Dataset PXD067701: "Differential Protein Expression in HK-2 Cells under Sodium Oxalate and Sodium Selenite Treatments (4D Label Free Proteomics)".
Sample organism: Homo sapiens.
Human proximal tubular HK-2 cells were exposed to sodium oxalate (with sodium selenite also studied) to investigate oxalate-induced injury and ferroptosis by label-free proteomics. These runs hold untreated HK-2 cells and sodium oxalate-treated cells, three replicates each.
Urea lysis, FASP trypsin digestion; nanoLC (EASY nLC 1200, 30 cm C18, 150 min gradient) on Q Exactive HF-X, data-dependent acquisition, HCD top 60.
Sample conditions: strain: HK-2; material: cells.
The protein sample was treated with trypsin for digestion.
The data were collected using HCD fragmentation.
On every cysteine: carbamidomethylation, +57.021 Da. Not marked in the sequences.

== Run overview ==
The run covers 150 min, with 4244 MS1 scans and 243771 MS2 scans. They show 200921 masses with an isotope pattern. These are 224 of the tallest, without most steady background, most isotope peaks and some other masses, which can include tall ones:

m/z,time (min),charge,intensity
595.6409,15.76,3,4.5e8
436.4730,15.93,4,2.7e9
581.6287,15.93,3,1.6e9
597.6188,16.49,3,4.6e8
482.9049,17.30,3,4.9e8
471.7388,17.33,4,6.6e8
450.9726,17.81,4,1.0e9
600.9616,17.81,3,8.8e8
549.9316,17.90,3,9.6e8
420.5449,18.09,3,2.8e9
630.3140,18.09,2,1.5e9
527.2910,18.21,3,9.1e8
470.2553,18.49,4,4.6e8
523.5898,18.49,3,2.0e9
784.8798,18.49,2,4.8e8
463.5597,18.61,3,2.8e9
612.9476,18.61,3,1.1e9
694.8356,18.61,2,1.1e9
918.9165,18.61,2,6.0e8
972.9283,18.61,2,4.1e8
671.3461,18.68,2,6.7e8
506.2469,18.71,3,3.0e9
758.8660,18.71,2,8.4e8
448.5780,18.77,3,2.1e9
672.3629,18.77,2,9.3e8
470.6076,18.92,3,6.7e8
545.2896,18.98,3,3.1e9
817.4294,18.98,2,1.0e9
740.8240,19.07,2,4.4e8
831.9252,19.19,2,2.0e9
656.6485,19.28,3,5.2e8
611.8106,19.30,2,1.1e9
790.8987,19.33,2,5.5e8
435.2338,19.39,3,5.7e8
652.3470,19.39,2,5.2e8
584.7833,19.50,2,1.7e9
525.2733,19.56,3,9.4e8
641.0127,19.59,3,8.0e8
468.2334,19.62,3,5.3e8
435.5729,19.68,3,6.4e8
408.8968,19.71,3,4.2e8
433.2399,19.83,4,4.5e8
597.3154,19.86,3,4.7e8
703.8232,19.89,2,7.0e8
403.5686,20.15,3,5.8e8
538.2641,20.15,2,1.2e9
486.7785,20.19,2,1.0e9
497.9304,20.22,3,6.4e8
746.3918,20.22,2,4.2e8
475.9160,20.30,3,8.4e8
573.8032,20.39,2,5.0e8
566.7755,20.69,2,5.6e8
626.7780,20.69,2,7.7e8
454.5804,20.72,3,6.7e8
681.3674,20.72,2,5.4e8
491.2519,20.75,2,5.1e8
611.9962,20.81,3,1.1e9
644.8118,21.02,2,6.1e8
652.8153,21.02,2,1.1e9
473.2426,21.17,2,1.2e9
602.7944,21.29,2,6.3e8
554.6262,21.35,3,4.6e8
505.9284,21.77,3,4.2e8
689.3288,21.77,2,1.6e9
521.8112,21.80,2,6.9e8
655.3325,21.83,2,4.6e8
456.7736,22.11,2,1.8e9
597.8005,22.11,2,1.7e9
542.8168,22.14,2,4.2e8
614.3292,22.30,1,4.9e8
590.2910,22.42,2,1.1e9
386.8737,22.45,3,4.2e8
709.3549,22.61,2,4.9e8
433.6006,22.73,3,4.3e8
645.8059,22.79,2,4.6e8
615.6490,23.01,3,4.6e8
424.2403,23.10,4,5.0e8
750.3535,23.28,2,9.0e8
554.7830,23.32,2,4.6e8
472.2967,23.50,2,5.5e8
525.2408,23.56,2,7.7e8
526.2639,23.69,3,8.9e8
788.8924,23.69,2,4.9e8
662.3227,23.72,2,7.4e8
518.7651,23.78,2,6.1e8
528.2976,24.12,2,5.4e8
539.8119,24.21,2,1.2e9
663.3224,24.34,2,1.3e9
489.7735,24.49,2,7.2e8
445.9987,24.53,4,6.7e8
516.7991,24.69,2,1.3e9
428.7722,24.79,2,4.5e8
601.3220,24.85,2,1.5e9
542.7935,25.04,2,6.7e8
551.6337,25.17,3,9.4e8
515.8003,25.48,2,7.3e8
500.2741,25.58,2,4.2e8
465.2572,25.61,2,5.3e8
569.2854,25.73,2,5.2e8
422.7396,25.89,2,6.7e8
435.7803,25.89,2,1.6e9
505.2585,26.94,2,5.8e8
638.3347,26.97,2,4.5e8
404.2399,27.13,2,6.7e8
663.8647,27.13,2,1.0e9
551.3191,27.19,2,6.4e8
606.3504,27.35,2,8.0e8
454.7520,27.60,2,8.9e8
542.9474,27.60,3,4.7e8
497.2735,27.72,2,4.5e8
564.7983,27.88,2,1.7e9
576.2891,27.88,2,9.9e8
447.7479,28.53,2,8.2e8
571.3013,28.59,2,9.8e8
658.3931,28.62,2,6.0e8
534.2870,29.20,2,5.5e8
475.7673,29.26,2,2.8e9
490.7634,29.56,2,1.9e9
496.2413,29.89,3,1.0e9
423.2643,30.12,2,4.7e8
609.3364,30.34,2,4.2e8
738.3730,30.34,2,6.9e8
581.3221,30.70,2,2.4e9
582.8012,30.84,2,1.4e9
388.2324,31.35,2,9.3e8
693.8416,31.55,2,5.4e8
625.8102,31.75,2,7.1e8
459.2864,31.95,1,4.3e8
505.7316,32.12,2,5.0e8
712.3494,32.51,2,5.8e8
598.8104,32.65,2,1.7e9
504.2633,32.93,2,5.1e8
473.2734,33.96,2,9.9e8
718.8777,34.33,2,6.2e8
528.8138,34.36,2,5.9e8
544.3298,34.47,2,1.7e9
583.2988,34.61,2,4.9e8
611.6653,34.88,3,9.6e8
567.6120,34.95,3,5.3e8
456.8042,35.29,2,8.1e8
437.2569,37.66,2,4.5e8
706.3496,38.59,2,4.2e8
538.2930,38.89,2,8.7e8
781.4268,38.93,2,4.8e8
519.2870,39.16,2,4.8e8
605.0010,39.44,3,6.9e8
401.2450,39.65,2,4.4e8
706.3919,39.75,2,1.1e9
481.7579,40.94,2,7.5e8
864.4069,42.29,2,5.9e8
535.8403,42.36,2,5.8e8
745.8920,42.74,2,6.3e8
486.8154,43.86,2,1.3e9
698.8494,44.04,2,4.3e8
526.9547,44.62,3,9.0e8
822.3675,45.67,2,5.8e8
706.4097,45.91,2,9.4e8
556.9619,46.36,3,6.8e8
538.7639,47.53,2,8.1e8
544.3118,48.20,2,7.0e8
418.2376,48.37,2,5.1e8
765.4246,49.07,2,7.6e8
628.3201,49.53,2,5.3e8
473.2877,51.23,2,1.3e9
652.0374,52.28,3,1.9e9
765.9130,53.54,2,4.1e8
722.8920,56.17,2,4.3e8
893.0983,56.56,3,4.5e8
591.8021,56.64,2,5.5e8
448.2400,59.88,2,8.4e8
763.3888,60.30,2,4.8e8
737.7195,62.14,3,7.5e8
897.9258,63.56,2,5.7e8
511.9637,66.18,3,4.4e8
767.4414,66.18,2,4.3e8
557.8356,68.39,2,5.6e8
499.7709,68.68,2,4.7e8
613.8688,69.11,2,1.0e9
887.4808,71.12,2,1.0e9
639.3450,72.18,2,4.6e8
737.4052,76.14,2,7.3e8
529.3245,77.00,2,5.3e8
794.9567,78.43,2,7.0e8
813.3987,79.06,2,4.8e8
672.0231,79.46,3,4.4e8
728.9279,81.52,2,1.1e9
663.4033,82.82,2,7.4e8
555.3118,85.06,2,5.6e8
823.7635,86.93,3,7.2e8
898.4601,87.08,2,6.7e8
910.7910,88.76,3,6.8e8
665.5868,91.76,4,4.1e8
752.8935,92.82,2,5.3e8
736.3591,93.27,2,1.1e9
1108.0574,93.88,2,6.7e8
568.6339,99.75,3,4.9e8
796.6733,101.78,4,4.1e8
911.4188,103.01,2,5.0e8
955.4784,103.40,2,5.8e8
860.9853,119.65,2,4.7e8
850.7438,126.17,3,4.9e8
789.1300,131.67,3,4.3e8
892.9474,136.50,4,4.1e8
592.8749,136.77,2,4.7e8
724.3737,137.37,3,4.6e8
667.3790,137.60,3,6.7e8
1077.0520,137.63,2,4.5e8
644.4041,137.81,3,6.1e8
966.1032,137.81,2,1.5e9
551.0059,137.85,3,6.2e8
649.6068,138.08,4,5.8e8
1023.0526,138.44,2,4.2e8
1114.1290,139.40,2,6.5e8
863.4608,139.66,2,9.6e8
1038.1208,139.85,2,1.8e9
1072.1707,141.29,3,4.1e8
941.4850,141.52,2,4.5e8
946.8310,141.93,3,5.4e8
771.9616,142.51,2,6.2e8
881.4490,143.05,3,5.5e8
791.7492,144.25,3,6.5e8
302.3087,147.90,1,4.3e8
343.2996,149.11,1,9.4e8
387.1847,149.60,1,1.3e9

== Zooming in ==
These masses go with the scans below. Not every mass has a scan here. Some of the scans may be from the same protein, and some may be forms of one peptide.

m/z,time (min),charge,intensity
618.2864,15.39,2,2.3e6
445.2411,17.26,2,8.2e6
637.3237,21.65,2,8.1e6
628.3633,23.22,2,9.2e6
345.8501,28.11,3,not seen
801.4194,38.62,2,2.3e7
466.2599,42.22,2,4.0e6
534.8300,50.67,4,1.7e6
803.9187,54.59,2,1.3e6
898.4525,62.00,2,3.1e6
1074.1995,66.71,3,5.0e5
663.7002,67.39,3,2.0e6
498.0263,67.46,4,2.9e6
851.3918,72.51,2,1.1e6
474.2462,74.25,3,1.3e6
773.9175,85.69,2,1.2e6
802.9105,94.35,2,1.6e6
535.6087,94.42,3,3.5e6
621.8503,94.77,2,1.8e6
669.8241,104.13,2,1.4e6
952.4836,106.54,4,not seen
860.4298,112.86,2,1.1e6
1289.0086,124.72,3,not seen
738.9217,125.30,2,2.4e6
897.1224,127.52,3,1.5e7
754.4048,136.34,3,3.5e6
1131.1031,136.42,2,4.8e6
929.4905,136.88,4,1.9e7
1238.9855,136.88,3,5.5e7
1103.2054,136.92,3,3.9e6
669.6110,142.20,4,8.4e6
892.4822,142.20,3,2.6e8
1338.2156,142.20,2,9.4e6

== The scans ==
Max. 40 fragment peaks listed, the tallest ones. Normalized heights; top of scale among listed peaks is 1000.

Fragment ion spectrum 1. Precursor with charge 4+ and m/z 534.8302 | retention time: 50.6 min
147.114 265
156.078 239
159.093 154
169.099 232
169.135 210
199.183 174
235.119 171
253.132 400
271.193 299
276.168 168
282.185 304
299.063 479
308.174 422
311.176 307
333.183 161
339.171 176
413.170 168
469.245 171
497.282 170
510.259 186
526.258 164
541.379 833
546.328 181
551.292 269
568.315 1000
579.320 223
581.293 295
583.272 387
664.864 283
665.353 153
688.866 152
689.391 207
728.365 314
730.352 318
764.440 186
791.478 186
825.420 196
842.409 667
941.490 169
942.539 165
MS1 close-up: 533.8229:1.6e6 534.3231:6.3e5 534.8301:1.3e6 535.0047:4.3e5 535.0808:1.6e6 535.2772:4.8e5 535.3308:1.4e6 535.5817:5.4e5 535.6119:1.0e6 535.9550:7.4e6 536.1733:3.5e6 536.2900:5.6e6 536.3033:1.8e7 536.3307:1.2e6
Annotated peaks: no assignments
Peptide call: not identified

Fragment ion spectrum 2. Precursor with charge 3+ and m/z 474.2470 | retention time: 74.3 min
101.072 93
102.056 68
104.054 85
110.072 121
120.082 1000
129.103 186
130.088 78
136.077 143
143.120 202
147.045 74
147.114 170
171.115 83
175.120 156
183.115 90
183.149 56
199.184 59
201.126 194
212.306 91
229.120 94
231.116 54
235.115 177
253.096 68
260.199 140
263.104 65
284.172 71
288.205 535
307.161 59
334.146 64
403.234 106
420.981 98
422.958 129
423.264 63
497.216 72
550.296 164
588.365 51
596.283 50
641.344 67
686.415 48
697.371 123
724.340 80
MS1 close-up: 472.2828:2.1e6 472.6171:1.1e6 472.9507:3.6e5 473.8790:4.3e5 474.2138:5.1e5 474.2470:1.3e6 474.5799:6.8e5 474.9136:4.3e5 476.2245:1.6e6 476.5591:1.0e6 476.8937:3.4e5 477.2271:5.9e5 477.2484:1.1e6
Annotated peaks: 175.120 [y1], 288.205 [y2], 403.234 [y3], 550.296 [y4], 697.371 [y5], 497.216 [b4], 596.283 [b5], 724.340 [b6], 201.126 [int(DL-CO)], 229.120 [int(DL)], 253.096 [int(HD)], 263.104 [int(FD)], 101.072 [Imm-Q], 110.072 [Imm-H], 120.082 [Imm-F]
Peptide call: FPHDVQFFDLR
Estimated confidence: near certain
From: Chaperone Ric-8A (RIC8A, Q9NPQ8)

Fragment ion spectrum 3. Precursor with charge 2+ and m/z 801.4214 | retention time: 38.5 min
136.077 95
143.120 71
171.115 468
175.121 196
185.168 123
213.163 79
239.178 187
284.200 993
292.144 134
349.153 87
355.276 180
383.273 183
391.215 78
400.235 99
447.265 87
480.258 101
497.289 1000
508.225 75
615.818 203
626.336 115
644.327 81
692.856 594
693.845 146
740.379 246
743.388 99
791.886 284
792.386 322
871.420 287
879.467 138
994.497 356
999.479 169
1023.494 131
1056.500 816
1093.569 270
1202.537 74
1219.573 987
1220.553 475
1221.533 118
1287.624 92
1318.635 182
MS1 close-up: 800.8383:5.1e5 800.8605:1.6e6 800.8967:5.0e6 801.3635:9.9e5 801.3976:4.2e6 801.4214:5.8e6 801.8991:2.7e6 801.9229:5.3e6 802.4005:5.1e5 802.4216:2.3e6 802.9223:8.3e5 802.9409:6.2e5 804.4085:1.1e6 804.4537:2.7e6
Annotated peaks: 175.121 [y1], 400.235 [y4], 497.289 [y5], 626.336 [y6], 740.379 [y7], 871.420 [y8], 999.479 [y9], 1056.500 [y10], 1219.573 [y11], 1318.635 [y12], 171.115 [b2], 284.200 [b3], 383.273 [b4], 480.258 [y5-NH3], 1202.537 [y11-NH3], 143.120 [a2], 355.276 [a4], 185.168 [int(LV-CO)], 213.163 [int(LV)], 349.153 [int(YGQ)], 447.265 [int(ALVY)], 136.077 [Imm-Y]
Peptide call: VALVYGQMNEPPGAR
Estimated confidence: near certain
From: ATP synthase F(1) complex subunit beta, mitochondrial (ATP5F1B, P06576)

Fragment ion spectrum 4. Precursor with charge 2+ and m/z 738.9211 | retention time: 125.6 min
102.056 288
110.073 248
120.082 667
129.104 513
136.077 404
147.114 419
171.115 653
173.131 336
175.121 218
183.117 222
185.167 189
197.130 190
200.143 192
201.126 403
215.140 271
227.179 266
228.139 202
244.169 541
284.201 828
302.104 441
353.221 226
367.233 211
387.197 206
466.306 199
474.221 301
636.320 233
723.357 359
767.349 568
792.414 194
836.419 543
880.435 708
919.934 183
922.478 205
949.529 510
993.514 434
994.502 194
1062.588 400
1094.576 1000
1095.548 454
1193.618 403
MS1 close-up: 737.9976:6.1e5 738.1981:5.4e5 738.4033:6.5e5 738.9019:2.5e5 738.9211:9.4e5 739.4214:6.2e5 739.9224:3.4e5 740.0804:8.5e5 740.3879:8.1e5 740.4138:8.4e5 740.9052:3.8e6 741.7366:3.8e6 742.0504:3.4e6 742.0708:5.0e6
Annotated peaks: 147.114 [y1], 244.169 [y2], 767.349 [y6], 880.435 [y7], 993.514 [y8], 1094.576 [y9], 171.115 [b2], 284.201 [b3], 129.104 [y1-H2O], 466.306 [b5-H2O], 173.131 [int(VT-CO)], 183.117 [int(VT-H2O)], 197.130 [int(TI-H2O)], 201.126 [int(VT)], 215.140 [int(TI)], 227.179 [int(IL)], 136.077 [Imm-Y]
Peptide call: IGIVTILMNDYPK
Estimated confidence: near certain
From: Signal peptidase complex catalytic subunit SEC11A (SEC11A, P67812)

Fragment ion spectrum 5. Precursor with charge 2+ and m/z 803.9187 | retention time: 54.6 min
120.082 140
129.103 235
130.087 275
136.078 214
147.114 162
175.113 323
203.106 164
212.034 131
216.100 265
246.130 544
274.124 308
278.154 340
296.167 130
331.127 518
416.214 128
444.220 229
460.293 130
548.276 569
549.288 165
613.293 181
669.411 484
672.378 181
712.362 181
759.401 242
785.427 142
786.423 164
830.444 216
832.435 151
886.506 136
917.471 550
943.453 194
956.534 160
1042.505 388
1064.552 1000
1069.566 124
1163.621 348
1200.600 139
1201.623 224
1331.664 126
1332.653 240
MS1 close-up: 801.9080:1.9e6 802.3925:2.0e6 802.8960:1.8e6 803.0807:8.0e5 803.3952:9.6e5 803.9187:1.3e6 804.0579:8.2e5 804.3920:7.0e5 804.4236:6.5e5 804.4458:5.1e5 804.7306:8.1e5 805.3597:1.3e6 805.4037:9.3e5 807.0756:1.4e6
Annotated peaks: 460.293 [y4], 672.378 [y6], 759.401 [y7], 830.444 [y8], 917.471 [y9], 1064.552 [y10], 1163.621 [y11], 216.100 [b2], 331.127 [b3], 444.220 [b4], 416.214 [a4], 120.082 [Imm-F]
Peptide call: SQDLVFSASPDATIR
Estimated confidence: near certain
From: Pre-mRNA-processing factor 19 (PRPF19, Q9UMS4)

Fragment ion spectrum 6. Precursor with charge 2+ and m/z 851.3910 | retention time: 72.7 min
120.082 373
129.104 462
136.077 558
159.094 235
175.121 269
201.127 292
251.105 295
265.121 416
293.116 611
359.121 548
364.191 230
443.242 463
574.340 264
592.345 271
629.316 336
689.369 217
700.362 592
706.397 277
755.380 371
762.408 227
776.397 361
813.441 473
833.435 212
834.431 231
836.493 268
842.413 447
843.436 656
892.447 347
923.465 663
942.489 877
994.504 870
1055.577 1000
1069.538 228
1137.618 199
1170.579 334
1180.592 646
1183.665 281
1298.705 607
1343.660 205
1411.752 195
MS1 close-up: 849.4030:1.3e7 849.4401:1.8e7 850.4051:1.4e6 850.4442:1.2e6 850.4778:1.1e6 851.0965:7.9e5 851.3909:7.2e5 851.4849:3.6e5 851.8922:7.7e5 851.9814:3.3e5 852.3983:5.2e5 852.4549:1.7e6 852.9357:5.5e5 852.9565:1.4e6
Annotated peaks: 175.121 [y1], 574.340 [y5], 689.369 [y6], 776.397 [y7], 923.465 [y8], 994.504 [y9], 1180.592 [y10], 1343.660 [y11], 359.121 [b3], 443.242 [y4-H2O], 120.082 [Imm-F], 136.077 [Imm-Y], 159.094 [Imm-W]
Peptide call: DDQYWAFSDIQTGR
Estimated confidence: near certain
From: Pre-mRNA-processing factor 19 (PRPF19, Q9UMS4)

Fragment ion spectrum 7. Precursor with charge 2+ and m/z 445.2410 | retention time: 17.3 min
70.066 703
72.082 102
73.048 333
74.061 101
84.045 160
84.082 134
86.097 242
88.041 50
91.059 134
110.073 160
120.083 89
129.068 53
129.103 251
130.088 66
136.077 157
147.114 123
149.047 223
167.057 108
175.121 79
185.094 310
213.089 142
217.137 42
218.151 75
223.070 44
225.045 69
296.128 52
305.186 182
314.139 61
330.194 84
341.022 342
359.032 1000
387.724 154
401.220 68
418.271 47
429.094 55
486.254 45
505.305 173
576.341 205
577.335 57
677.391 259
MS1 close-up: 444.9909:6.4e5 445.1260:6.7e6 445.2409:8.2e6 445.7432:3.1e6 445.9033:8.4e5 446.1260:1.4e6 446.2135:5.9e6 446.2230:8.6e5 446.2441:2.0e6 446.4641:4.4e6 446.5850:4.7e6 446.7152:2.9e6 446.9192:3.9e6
Annotated peaks: 147.114 [y1], 218.151 [y2], 305.186 [y3], 418.271 [y4], 505.305 [y5], 576.341 [y6], 677.391 [y7], 387.724 [y8^2], 213.089 [b2], 314.139 [b3], 129.103 [y1-H2O], 130.088 [y1-NH3], 330.194 [y7-H2O^2], 296.128 [b3-H2O], 88.041 [a1], 185.094 [a2], 70.066 [Imm-P], 74.061 [Imm-T], 84.082 [Imm-K-NH3], 86.097 [Imm-L/I]
Peptide call: DPTASISAK
Estimated confidence: near certain
From: Non-selective voltage-gated ion channel VDAC2 (VDAC2, P45880)

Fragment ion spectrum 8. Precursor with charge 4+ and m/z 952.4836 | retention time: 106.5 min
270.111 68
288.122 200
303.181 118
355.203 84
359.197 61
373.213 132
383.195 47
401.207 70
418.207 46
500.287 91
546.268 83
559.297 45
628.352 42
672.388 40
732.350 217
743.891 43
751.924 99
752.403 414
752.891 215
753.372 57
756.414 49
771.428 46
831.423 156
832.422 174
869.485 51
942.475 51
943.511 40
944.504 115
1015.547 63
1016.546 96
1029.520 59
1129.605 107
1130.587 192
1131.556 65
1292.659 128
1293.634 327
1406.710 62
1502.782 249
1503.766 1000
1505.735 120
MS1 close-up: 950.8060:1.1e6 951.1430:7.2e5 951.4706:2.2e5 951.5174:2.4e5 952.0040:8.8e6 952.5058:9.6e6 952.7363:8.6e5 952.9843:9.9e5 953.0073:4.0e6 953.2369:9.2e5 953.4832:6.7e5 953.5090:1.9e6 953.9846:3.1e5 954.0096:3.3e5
Annotated peaks: 500.287 [y4], 628.352 [y5], 756.414 [y6], 869.485 [y7], 1029.520 [y8], 743.891 [y13^2]
Peptide call: FESVSHLISYHMDNHLPIISAGSELCLQQPVER
Estimated confidence: toss-up
From: SHC-transforming protein 1 (SHC1, P29353), if the peptide is right

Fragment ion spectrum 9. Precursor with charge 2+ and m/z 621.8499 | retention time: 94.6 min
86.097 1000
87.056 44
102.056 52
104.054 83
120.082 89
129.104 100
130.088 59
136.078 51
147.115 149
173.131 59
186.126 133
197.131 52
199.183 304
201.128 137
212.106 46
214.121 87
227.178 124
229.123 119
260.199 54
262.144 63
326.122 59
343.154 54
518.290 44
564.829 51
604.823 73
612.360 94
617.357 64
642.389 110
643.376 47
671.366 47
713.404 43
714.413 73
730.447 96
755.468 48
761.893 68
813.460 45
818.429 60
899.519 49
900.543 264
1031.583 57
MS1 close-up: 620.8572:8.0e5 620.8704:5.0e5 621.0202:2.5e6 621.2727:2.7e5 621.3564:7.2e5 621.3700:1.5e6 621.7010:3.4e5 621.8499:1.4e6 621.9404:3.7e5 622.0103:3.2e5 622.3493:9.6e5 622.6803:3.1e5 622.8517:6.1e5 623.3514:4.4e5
Annotated peaks: 147.115 [y1], 260.199 [y2], 518.290 [y4], 617.357 [y5], 730.447 [y6], 900.543 [y8], 1031.583 [y9], 564.829 [y10^2], 212.106 [b2], 343.154 [b3], 129.104 [y1-H2O], 130.088 [y1-NH3], 713.404 [y6-NH3], 326.122 [b3-NH3], 87.056 [a1], 199.183 [int(LL-CO)], 201.128 [int(VE-CO)], 227.178 [int(LL)], 229.123 [int(VE)], 86.097 [Imm-L/I], 102.056 [Imm-E], 104.054 [Imm-M]
Peptide call: NPMGLLVEELK
Estimated confidence: near certain
From: Large ribosomal subunit protein mL44 (MRPL44, Q9H9J2)

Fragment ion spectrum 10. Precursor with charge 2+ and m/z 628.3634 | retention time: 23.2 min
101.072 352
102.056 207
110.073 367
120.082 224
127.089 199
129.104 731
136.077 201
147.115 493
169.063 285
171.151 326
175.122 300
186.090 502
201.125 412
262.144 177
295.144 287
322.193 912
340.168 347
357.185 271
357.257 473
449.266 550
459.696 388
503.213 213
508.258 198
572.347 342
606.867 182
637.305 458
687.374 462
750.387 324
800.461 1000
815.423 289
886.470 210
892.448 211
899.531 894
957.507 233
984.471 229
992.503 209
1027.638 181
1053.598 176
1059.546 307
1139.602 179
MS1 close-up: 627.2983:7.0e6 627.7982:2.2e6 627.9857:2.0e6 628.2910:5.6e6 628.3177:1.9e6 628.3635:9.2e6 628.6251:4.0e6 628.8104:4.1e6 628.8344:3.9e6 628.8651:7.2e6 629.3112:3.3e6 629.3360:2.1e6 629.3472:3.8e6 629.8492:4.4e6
Annotated peaks: 147.115 [y1], 357.257 [y3], 572.347 [y6], 687.374 [y7], 800.461 [y8], 899.531 [y9], 186.090 [b2], 129.104 [y1-H2O], 1053.598 [y10-NH3], 169.063 [b2-NH3], 340.168 [b3-NH3], 101.072 [Imm-Q]
Peptide call: GQK(+43.01)VLDSGAPIK
Estimated confidence: very likely
From: ATP synthase F(1) complex subunit beta, mitochondrial (ATP5F1B, P06576)

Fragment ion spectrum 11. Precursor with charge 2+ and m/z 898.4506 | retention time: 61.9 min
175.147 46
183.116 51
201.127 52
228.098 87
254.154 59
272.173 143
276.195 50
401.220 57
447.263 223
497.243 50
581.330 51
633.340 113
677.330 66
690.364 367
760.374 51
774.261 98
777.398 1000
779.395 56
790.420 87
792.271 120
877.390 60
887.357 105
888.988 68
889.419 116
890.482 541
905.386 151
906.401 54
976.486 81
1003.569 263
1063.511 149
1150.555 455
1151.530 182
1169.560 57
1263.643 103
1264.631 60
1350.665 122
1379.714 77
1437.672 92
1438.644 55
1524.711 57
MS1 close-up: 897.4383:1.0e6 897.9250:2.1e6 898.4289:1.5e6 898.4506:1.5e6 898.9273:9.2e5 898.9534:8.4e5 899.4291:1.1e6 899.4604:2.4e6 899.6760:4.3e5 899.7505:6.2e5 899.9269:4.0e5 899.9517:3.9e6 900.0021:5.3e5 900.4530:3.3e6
Annotated peaks: 272.173 [y2], 401.220 [y3], 677.330 [y5], 790.420 [y6], 976.486 [y8], 1063.511 [y9], 1150.555 [y10], 1263.643 [y11], 1350.665 [y12], 1437.672 [y13], 201.127 [b2], 1524.711 [b15], 183.116 [b2-H2O], 254.154 [b3-H2O], 889.419 [precursor-H2O^2]
Peptide call: LSASSSISSADLFEEPR
Estimated confidence: near certain
From: ADP-ribosylation factor GTPase-activating protein 3 (ARFGAP3, Q9NP61)

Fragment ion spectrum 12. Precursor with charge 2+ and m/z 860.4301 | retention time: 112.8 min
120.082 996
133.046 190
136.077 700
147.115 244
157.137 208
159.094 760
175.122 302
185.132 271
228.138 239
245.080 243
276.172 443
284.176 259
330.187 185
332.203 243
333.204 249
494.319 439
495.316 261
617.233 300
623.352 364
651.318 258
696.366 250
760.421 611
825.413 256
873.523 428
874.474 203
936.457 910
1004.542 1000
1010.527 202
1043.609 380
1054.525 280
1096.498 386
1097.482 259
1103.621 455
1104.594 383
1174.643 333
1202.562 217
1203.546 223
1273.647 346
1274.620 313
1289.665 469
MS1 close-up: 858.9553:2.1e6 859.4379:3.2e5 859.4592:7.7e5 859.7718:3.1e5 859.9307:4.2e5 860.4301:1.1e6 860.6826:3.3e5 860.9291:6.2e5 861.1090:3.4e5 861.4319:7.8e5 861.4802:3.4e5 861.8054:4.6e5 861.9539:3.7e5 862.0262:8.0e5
Annotated peaks: 175.122 [y1], 623.352 [y5], 760.421 [y6], 1004.542 [y8], 1103.621 [y9], 1174.643 [y10], 1289.665 [y11], 245.080 [b2], 617.233 [b5], 1097.482 [b9], 120.082 [Imm-F], 159.094 [Imm-W]
Peptide call: DEWDAVMLHSFTLR
Estimated confidence: very likely
From: Pre-mRNA-processing factor 19 (PRPF19, Q9UMS4)

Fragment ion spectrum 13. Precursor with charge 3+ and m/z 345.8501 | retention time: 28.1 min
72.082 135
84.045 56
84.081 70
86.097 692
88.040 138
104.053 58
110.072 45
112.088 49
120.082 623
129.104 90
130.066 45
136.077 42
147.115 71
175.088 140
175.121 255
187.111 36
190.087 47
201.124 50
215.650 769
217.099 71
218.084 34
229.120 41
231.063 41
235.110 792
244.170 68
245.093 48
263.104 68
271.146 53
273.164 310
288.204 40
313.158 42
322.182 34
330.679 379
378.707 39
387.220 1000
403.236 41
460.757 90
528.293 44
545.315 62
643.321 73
Annotated peaks: 175.121 [y1], 215.650 [y3^2], 273.164 [y4^2], 330.679 [y5^2], 387.220 [y6^2], 460.757 [y7^2], 263.104 [b2], 528.293 [y4-NH3], 643.321 [y5-NH3], 378.707 [y6-NH3^2], 245.093 [b2-H2O], 88.040 [a1], 235.110 [a2], 201.124 [int(LD-CO)], 229.120 [int(LD)], 231.063 [int(DD)], 72.082 [Imm-V], 86.097 [Imm-L/I], 112.088 [Imm-R-NH3], 120.082 [Imm-F]
Peptide call: DFLDDVRR
Estimated confidence: near certain
From: Signal peptidase complex catalytic subunit SEC11A (SEC11A, P67812)

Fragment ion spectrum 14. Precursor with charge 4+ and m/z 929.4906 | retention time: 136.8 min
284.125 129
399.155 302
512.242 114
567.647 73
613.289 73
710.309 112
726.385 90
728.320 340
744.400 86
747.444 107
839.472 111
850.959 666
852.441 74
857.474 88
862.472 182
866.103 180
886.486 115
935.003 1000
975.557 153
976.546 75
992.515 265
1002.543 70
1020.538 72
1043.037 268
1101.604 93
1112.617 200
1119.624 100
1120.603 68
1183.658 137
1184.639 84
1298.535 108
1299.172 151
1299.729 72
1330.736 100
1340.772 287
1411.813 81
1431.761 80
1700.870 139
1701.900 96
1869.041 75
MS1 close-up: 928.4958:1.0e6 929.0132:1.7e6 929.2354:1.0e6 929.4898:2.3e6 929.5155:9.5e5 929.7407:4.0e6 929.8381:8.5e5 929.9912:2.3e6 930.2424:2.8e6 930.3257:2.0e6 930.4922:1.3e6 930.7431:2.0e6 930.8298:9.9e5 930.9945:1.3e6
Annotated peaks: 747.444 [y7], 862.472 [y8], 975.557 [y9], 1112.617 [y10], 1183.658 [y11], 1330.736 [y12], 1431.761 [y13], 1700.870 [y16], 850.959 [y16^2], 567.647 [y16^3], 886.486 [y17^2], 1869.041 [y18], 935.003 [y18^2], 992.515 [y19^2], 1043.037 [y20^2], 866.103 [y25^3], 744.400 [b8], 857.474 [b9], 1020.538 [b10], 1119.624 [b11], 726.385 [b8-H2O], 839.472 [b9-H2O], 1002.543 [b10-H2O], 1101.604 [b11-H2O], 284.125 [int(PAD)], 399.155 [int(PADD)], 512.242 [int(PADDL)], 613.289 [int(PADDLT)]
Peptide call: GSITSVQAIYVPADDLTDPAPATTFAHLDATTVLSR
Estimated confidence: very likely
From: ATP synthase F(1) complex subunit beta, mitochondrial (ATP5F1B, P06576)

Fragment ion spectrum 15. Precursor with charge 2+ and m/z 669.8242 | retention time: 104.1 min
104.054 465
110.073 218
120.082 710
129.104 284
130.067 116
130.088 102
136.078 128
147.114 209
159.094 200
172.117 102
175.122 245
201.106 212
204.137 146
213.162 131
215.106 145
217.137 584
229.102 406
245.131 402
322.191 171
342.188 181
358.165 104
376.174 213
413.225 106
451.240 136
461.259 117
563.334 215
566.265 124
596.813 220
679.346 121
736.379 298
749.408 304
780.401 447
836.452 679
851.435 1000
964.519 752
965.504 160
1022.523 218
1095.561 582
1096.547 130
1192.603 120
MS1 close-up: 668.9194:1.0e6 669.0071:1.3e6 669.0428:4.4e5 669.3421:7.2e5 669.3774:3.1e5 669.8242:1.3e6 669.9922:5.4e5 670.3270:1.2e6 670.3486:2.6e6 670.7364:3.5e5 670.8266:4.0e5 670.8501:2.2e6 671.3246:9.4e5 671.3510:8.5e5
Annotated peaks: 175.122 [y1], 563.334 [y4], 749.408 [y5], 836.452 [y6], 1022.523 [y7], 120.082 [Imm-F], 159.094 [Imm-W]
Peptide call: DSNWSWFQLR
Estimated confidence: near certain
From: ADP-ribosylation factor GTPase-activating protein 3 (ARFGAP3, Q9NP61)

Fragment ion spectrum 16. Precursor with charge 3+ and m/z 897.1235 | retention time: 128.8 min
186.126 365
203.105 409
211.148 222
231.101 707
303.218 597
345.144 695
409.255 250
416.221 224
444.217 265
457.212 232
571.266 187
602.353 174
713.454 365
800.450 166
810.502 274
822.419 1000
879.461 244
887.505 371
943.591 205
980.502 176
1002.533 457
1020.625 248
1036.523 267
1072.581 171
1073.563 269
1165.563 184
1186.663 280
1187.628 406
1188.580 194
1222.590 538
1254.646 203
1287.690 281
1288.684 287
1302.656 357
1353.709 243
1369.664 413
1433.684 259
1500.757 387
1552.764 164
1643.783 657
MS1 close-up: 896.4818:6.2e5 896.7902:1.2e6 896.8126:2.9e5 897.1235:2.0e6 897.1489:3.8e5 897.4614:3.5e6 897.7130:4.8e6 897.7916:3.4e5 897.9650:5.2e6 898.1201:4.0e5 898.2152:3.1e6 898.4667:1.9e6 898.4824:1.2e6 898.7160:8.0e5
Annotated peaks: 1369.664 [y12], 1302.656 [b11-H2O], 822.419 [b14-H2O^2], 879.461 [b15-H2O^2]
Peptide call: DVMWIGFLTRTVLENSTSYEEAK
Estimated confidence: toss-up
Lower-ranked matches: QEDKDDLDVTELTNEDLLDQLVK at M+1 (long shot)
From: Acid ceramidase (ASAH1, Q13510), if the peptide is right

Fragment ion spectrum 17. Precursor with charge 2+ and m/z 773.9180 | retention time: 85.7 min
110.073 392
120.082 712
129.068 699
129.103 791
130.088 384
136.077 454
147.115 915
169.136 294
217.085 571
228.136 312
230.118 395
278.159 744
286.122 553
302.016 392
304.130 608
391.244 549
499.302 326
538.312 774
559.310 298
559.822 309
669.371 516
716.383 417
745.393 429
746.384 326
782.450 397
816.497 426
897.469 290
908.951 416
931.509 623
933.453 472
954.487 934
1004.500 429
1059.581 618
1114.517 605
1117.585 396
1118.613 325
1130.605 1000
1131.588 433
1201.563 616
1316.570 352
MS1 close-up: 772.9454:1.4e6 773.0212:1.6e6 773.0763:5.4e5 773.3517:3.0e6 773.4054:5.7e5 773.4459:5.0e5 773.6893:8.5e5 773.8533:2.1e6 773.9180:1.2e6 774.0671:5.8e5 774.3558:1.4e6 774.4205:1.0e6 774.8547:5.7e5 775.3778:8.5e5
Annotated peaks: 499.302 [y5], 931.509 [y9], 1130.605 [y11], 304.130 [b3], 286.122 [b3-H2O], 120.082 [Imm-F]
Peptide call: MTALAQDFAVGLGPR
Estimated confidence: very likely
From: Carnitine O-palmitoyltransferase 1, liver isoform (CPT1A, P50416)

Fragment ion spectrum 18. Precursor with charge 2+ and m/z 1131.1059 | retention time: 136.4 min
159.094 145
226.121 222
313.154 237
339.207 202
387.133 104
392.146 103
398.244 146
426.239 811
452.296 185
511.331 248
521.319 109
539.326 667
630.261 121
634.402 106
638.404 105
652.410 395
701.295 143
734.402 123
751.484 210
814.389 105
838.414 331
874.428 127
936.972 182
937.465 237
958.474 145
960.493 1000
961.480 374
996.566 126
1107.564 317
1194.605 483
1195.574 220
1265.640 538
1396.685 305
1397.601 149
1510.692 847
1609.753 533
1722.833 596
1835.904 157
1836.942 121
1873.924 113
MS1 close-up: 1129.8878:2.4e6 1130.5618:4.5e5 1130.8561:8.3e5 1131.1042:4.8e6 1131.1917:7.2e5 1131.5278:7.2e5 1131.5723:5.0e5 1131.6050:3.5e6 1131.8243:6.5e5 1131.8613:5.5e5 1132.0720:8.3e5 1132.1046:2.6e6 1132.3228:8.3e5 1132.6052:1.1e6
Annotated peaks: 734.402 [y7], 960.493 [y9], 1107.564 [y10], 1194.605 [y11], 1265.640 [y12], 1396.685 [y13], 1510.692 [y14], 1609.753 [y15], 1722.833 [y16], 313.154 [b3], 426.239 [b4], 539.326 [b5], 652.410 [b6], 751.484 [b7], 996.566 [b9], 521.319 [b5-H2O], 634.402 [b6-H2O], 398.244 [a4], 511.331 [a5], 226.121 [int(PQ)], 339.207 [int(PQL)], 452.296 [int(PQLI)], 630.261 [int(PECTAA)]
Peptide call: SPQLILVNMASFPECTAAAIK
Estimated confidence: near certain
From: Ribosome-recycling factor, mitochondrial (MRRF, Q96E11)

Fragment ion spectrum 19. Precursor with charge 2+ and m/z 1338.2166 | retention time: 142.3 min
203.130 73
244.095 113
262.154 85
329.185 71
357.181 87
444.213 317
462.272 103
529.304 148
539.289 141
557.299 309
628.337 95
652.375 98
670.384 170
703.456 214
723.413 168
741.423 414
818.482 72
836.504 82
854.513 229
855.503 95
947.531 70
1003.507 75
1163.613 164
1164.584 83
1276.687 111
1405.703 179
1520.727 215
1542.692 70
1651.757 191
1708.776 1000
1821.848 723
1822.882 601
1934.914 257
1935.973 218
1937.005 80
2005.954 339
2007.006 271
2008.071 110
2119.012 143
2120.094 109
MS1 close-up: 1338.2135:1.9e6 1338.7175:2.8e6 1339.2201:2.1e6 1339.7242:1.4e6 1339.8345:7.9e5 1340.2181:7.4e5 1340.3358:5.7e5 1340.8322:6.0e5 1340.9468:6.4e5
Annotated peaks: 262.154 [y2], 462.272 [y4], 703.456 [y6], 818.482 [y7], 947.531 [y8], 1163.613 [y10], 1276.687 [y11], 1003.507 [y18^2], 329.185 [b3], 444.213 [b4], 557.299 [b5], 670.384 [b6], 741.423 [b7], 854.513 [b8], 539.289 [b5-H2O], 652.375 [b6-H2O], 723.413 [b7-H2O], 836.504 [b8-H2O], 529.304 [a5], 244.095 [int(QD)], 357.181 [int(LQD)]
Peptide call: SLQDIIAILGMDELSEEDKLTVSR
Estimated confidence: near certain
From: ATP synthase F(1) complex subunit beta, mitochondrial (ATP5F1B, P06576)

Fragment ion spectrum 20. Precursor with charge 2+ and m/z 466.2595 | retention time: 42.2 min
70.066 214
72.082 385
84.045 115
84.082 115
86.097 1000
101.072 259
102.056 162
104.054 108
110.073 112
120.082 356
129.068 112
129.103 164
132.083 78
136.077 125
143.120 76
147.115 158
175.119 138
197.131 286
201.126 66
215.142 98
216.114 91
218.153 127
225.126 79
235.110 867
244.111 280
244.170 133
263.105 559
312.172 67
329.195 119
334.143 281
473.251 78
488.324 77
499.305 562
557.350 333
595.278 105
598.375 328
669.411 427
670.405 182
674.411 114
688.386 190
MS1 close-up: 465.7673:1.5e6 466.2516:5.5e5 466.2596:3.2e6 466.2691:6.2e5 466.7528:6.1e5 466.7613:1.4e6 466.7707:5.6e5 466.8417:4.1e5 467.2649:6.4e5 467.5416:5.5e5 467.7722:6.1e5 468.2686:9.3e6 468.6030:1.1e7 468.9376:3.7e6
Annotated peaks: 175.119 [y1], 329.195 [y3], 499.305 [y5], 598.375 [y6], 669.411 [y7], 263.105 [b2], 334.143 [b3], 312.172 [y3-NH3], 235.110 [a2], 70.066 [Imm-P], 72.082 [Imm-V], 86.097 [Imm-L/I], 120.082 [Imm-F]
Peptide call: DFAVGLGPR
Estimated confidence: near certain
From: Carnitine O-palmitoyltransferase 1, liver isoform (CPT1A, P50416)

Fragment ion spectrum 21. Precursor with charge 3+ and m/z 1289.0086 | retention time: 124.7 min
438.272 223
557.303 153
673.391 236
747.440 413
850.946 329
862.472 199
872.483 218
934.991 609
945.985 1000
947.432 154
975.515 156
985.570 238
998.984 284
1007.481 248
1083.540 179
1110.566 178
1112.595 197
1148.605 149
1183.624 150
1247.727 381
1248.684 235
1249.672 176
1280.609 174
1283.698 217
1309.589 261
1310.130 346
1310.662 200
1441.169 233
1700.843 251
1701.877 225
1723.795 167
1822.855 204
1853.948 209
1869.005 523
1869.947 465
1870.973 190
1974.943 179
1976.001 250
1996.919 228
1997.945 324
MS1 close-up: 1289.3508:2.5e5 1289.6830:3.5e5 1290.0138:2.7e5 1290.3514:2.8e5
Annotated peaks: 747.440 [y7], 862.472 [y8], 1112.595 [y10], 1183.624 [y11], 850.946 [y16^2], 1869.005 [y18], 934.991 [y18^2], 1110.566 [y21^2], 673.391 [b7], 872.483 [b9], 985.570 [b10], 998.984 [b19^2], 557.303 [b6-NH3]
Peptide call: KGSITSVQAIYVPADDLTDPAPATTFAHLDATTVLSR with a sodium ion in place of a proton (+21.982 Da); the site is not settled
Estimated confidence: toss-up
From: ATP synthase F(1) complex subunit beta, mitochondrial (ATP5F1B, P06576), if the peptide is right

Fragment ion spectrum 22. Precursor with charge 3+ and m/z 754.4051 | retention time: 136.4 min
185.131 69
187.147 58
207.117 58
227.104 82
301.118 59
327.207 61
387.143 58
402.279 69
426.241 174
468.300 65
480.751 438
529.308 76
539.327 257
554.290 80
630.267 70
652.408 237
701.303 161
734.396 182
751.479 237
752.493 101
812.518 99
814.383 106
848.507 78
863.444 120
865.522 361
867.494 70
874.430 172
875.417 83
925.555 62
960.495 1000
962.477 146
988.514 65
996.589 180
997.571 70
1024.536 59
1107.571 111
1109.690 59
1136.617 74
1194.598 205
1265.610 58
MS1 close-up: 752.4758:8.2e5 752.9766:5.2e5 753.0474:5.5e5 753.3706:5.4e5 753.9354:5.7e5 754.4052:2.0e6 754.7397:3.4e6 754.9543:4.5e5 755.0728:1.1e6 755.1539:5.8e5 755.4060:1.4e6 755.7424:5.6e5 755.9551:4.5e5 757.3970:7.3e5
Same neutral mass as scan 18, at another charge and at about the same time. Recurring here: that scan's b4, b5, b6, b7, y7, y9, y10 and y11.
Annotated peaks: 402.279 [y4], 734.396 [y7], 863.444 [y8], 960.495 [y9], 480.751 [y9^2], 1107.571 [y10], 554.290 [y10^2], 1194.598 [y11], 1265.610 [y12], 426.241 [b4], 539.327 [b5], 652.408 [b6], 751.479 [b7], 865.522 [b8], 848.507 [b8-NH3], 1136.617 [b11-H2O], 185.131 [int(AI)], 227.104 [int(PE)], 327.207 [int(LVN)], 630.267 [int(PECTAA)]
Peptide call: SPQLILVNMASFPECTAAAIK
Estimated confidence: near certain
From: Ribosome-recycling factor, mitochondrial (MRRF, Q96E11)

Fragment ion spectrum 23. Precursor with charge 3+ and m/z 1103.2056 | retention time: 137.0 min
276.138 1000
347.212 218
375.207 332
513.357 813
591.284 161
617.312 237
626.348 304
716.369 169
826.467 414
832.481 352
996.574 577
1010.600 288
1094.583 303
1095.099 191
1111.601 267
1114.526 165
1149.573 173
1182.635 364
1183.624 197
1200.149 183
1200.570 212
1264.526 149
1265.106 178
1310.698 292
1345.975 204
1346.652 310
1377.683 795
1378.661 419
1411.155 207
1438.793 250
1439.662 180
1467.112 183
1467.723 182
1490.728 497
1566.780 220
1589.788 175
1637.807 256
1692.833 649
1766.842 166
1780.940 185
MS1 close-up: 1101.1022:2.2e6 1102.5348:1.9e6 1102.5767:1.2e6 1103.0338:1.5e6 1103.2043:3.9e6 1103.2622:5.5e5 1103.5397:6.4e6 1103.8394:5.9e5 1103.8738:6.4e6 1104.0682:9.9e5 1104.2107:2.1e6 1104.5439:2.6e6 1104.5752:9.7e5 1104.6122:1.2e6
Annotated peaks: 626.348 [y6], 826.467 [y8], 996.574 [y10], 1111.601 [y11], 1182.635 [y12], 1310.698 [y13], 1149.573 [y22^2], 276.138 [b3], 375.207 [b4], 1094.583 [y11-NH3], 347.212 [a4]
Peptide call: GFAVLEYETAEMAEEAQQQADGLSLGGSHLR
Estimated confidence: very likely
From: Isoform 2 of Ribonucleoprotein PTB-binding 1 (RAVER1, Q8IY67-2) (or a close relative)

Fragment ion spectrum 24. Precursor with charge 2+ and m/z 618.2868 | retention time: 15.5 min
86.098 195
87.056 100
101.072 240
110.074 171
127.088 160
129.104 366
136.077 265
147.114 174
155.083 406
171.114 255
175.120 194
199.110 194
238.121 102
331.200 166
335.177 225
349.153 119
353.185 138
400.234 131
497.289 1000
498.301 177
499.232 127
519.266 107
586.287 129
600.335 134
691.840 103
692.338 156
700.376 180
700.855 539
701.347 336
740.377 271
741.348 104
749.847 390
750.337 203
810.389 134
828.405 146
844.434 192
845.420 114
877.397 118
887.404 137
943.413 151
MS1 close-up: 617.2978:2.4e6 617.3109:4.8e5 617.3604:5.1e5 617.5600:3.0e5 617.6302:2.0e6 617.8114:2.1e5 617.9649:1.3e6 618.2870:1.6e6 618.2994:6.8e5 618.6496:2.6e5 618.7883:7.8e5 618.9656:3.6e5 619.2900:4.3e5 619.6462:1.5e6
Compared with scan 3, this peptide measures about 366.27 Da lighter. The peaks in common include scan 3's y1, y4, y5 and y7.
Annotated peaks: 175.120 [y1], 400.234 [y4], 497.289 [y5], 740.377 [y7], 887.404 [y8], 349.153 [b3], 499.232 [y9-H2O^2], 586.287 [precursor-CH4SO^2], 87.056 [Imm-N], 101.072 [Imm-Q], 136.077 [Imm-Y]
Peptide call: YGQM(+15.99)NEPPGAR
Estimated confidence: near certain
From: ATP synthase F(1) complex subunit beta, mitochondrial (ATP5F1B, P06576)

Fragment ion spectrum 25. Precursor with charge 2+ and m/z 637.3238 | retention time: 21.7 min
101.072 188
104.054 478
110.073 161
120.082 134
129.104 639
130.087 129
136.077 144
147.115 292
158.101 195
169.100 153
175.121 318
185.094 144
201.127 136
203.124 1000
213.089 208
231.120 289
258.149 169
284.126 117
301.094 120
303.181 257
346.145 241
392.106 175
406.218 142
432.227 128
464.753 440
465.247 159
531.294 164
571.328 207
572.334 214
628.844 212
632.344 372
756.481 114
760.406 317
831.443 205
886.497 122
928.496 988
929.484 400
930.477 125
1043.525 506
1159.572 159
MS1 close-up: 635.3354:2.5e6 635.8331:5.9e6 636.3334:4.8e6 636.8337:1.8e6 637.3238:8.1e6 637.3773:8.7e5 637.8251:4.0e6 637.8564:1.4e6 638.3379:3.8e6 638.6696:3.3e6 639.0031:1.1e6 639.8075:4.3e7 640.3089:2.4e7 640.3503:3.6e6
Annotated peaks: 175.121 [y1], 303.181 [y2], 432.227 [y3], 531.294 [y4], 632.344 [y5], 760.406 [y6], 831.443 [y7], 928.496 [y8], 464.753 [y8^2], 1043.525 [y9], 231.120 [b2], 346.145 [b3], 203.124 [a2], 169.100 [int(PA)], 185.094 [int(DP-CO)], 201.127 [int(TV)], 213.089 [int(DP)], 284.126 [int(DPA)], 101.072 [Imm-Q], 104.054 [Imm-M]
Peptide call: MVDPAQTVEQR
Estimated confidence: near certain
From: Carnitine O-palmitoyltransferase 1, liver isoform (CPT1A, P50416)

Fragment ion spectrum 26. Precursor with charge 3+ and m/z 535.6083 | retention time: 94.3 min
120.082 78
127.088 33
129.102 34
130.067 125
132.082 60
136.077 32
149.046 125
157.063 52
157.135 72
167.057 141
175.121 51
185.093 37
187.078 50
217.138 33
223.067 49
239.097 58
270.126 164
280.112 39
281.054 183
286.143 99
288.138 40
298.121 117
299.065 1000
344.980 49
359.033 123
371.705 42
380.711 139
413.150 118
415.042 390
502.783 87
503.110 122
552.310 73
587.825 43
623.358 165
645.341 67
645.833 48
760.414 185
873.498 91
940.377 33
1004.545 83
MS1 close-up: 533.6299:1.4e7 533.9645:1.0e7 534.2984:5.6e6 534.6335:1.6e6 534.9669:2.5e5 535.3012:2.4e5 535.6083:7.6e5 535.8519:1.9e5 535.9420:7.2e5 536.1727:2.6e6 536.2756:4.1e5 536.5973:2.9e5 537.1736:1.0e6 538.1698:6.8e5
Compared with scan 12, the neutral mass is about 115.04 Da lighter. Recurring here: scan 12's y1, y5, y6 and y8.
Annotated peaks: 175.121 [y1], 623.358 [y5], 760.414 [y6], 380.711 [y6^2], 873.498 [y7], 1004.545 [y8], 502.783 [y8^2], 552.310 [y9^2], 587.825 [y10^2], 645.341 [y11^2], 371.705 [y6-H2O^2], 298.121 [b2-H2O], 413.150 [b3-H2O], 288.138 [a2], 286.143 [int(DAV)], 120.082 [Imm-F]
Peptide call: EWDAVMLHSFTLR
Estimated confidence: near certain
From: Pre-mRNA-processing factor 19 (PRPF19, Q9UMS4)

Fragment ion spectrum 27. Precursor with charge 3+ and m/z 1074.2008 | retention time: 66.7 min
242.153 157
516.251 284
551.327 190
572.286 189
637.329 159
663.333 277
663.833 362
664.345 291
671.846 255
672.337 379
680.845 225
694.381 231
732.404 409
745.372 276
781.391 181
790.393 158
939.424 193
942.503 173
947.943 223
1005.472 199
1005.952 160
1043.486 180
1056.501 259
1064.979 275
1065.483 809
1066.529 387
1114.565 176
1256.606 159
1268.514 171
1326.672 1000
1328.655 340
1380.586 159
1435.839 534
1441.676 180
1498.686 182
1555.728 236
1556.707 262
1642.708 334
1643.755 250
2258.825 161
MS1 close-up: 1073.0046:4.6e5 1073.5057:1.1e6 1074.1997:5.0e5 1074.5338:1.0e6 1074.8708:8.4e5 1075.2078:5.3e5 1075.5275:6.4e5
Annotated peaks: 551.327 [y5], 942.503 [y8], 1114.565 [y10], 1326.672 [y12], 663.833 [y12^2], 1441.676 [y13], 1498.686 [y14], 1555.728 [y15], 242.153 [b2], 637.329 [b11^2], 680.845 [b12^2], 947.943 [b18^2], 1056.501 [b9-NH3], 1256.606 [b11-NH3], 671.846 [b12-H2O^2], 672.337 [b12-NH3^2], 745.372 [b13-H2O^2], 781.391 [b14-NH3^2], 939.424 [b18-NH3^2]
Peptide call: QIIANHHMQSISFASGGDPDTAEYVAYVAK
Estimated confidence: very likely
From: SHC-transforming protein 1 (SHC1, P29353)

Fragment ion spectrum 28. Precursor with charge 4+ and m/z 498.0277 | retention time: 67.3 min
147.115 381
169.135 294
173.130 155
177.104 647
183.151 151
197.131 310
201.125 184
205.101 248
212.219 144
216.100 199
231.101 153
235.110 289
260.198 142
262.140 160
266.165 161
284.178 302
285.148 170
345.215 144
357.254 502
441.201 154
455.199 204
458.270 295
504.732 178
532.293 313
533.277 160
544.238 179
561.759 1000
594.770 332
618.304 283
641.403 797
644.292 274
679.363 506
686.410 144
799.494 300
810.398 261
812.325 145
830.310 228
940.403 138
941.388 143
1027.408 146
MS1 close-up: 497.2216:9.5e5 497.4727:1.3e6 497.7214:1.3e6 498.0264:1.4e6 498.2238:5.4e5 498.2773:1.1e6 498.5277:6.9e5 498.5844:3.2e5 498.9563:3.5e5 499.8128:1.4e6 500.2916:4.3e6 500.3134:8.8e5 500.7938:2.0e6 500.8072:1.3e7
Annotated peaks: 147.115 [y1], 260.198 [y2], 357.254 [y3], 641.403 [y6], 231.101 [b2], 455.199 [b8^2], 504.732 [b9^2], 561.759 [b10^2], 618.304 [b11^2], 284.178 [y5-NH3^2]
Peptide call: TEEFHGHAVNLLGNLPLK
Estimated confidence: near certain
From: Chaperone Ric-8A (RIC8A, Q9NPQ8)

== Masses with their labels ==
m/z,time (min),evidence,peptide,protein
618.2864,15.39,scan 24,YGQM(+15.99)NEPPGAR,ATP5F1B
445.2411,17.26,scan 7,DPTASISAK,VDAC2
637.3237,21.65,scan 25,MVDPAQTVEQR,CPT1A
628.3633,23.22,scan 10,GQK(+43.01)VLDSGAPIK,ATP5F1B
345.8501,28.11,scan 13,DFLDDVRR,SEC11A
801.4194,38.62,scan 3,VALVYGQMNEPPGAR,ATP5F1B
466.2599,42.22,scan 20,DFAVGLGPR,CPT1A
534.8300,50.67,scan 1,unknown,-
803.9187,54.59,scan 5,SQDLVFSASPDATIR,PRPF19
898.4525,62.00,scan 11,LSASSSISSADLFEEPR,ARFGAP3
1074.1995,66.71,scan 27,QIIANHHMQSISFASGGDPDTAEYVAYVAK,SHC1
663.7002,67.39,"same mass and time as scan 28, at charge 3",TEEFHGHAVNLLGNLPLK,RIC8A
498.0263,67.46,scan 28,TEEFHGHAVNLLGNLPLK,RIC8A
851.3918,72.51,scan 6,DDQYWAFSDIQTGR,PRPF19
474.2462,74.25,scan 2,FPHDVQFFDLR,RIC8A
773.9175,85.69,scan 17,MTALAQDFAVGLGPR,CPT1A
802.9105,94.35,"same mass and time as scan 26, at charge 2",EWDAVMLHSFTLR,PRPF19
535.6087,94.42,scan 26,EWDAVMLHSFTLR,PRPF19
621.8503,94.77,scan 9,NPMGLLVEELK,MRPL44
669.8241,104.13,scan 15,DSNWSWFQLR,ARFGAP3
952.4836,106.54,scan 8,FESVSHLISYHMDNHLPIISAGSELCLQQPVER (uncertain),"SHC1, if the peptide is right"
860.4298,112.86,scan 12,DEWDAVMLHSFTLR,PRPF19
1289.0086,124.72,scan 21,"KGSITSVQAIYVPADDLTDPAPATTFAHLDATTVLSR plus a sodium ion in place of a proton (+21.982 Da), site not determined (only a guess)","ATP5F1B, if the peptide is right"
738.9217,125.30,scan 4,IGIVTILMNDYPK,SEC11A
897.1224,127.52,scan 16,DVMWIGFLTRTVLENSTSYEEAK (uncertain),"ASAH1, if the peptide is right"
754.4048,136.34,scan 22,SPQLILVNMASFPECTAAAIK,MRRF
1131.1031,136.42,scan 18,SPQLILVNMASFPECTAAAIK,MRRF
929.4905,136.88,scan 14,GSITSVQAIYVPADDLTDPAPATTFAHLDATTVLSR,ATP5F1B
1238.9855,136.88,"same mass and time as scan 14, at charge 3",GSITSVQAIYVPADDLTDPAPATTFAHLDATTVLSR,ATP5F1B
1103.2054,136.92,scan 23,GFAVLEYETAEMAEEAQQQADGLSLGGSHLR,RAVER1 (or a close relative)
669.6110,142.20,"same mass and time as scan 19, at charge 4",SLQDIIAILGMDELSEEDKLTVSR,ATP5F1B
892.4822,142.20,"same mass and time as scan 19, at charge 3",SLQDIIAILGMDELSEEDKLTVSR,ATP5F1B
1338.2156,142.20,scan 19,SLQDIIAILGMDELSEEDKLTVSR,ATP5F1B

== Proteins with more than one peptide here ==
- Scans 2 and 28: 2 peptides of Chaperone Ric-8A (RIC8A, Q9NPQ8). These scans cover residues 156-166 and 268-285 of its 531 residues.
- Scans 3, 10, 14, 19 and 24: 5 peptides of ATP synthase F(1) complex subunit beta, mitochondrial (ATP5F1B, P06576). These scans cover residues 122-133, 265-279, 352-387 and 433-456 of its 529 residues. Scan 21 may belong here too.
- Scans 4 and 13: 2 peptides of Signal peptidase complex catalytic subunit SEC11A (SEC11A, P67812). These scans cover residues 5-12 and 149-161 of its 179 residues.
- Scans 5, 6, 12 and 26: 4 peptides of Pre-mRNA-processing factor 19 (PRPF19, Q9UMS4). These scans cover residues 80-93, 275-289 and 326-339 of its 504 residues.
- Scans 11 and 15: 2 peptides of ADP-ribosylation factor GTPase-activating protein 3 (ARFGAP3, Q9NP61). These scans cover residues 68-77 and 450-466 of its 516 residues.
- Scans 17, 20 and 25: 3 peptides of Carnitine O-palmitoyltransferase 1, liver isoform (CPT1A, P50416). These scans cover residues 202-216 and 619-629 of its 773 residues.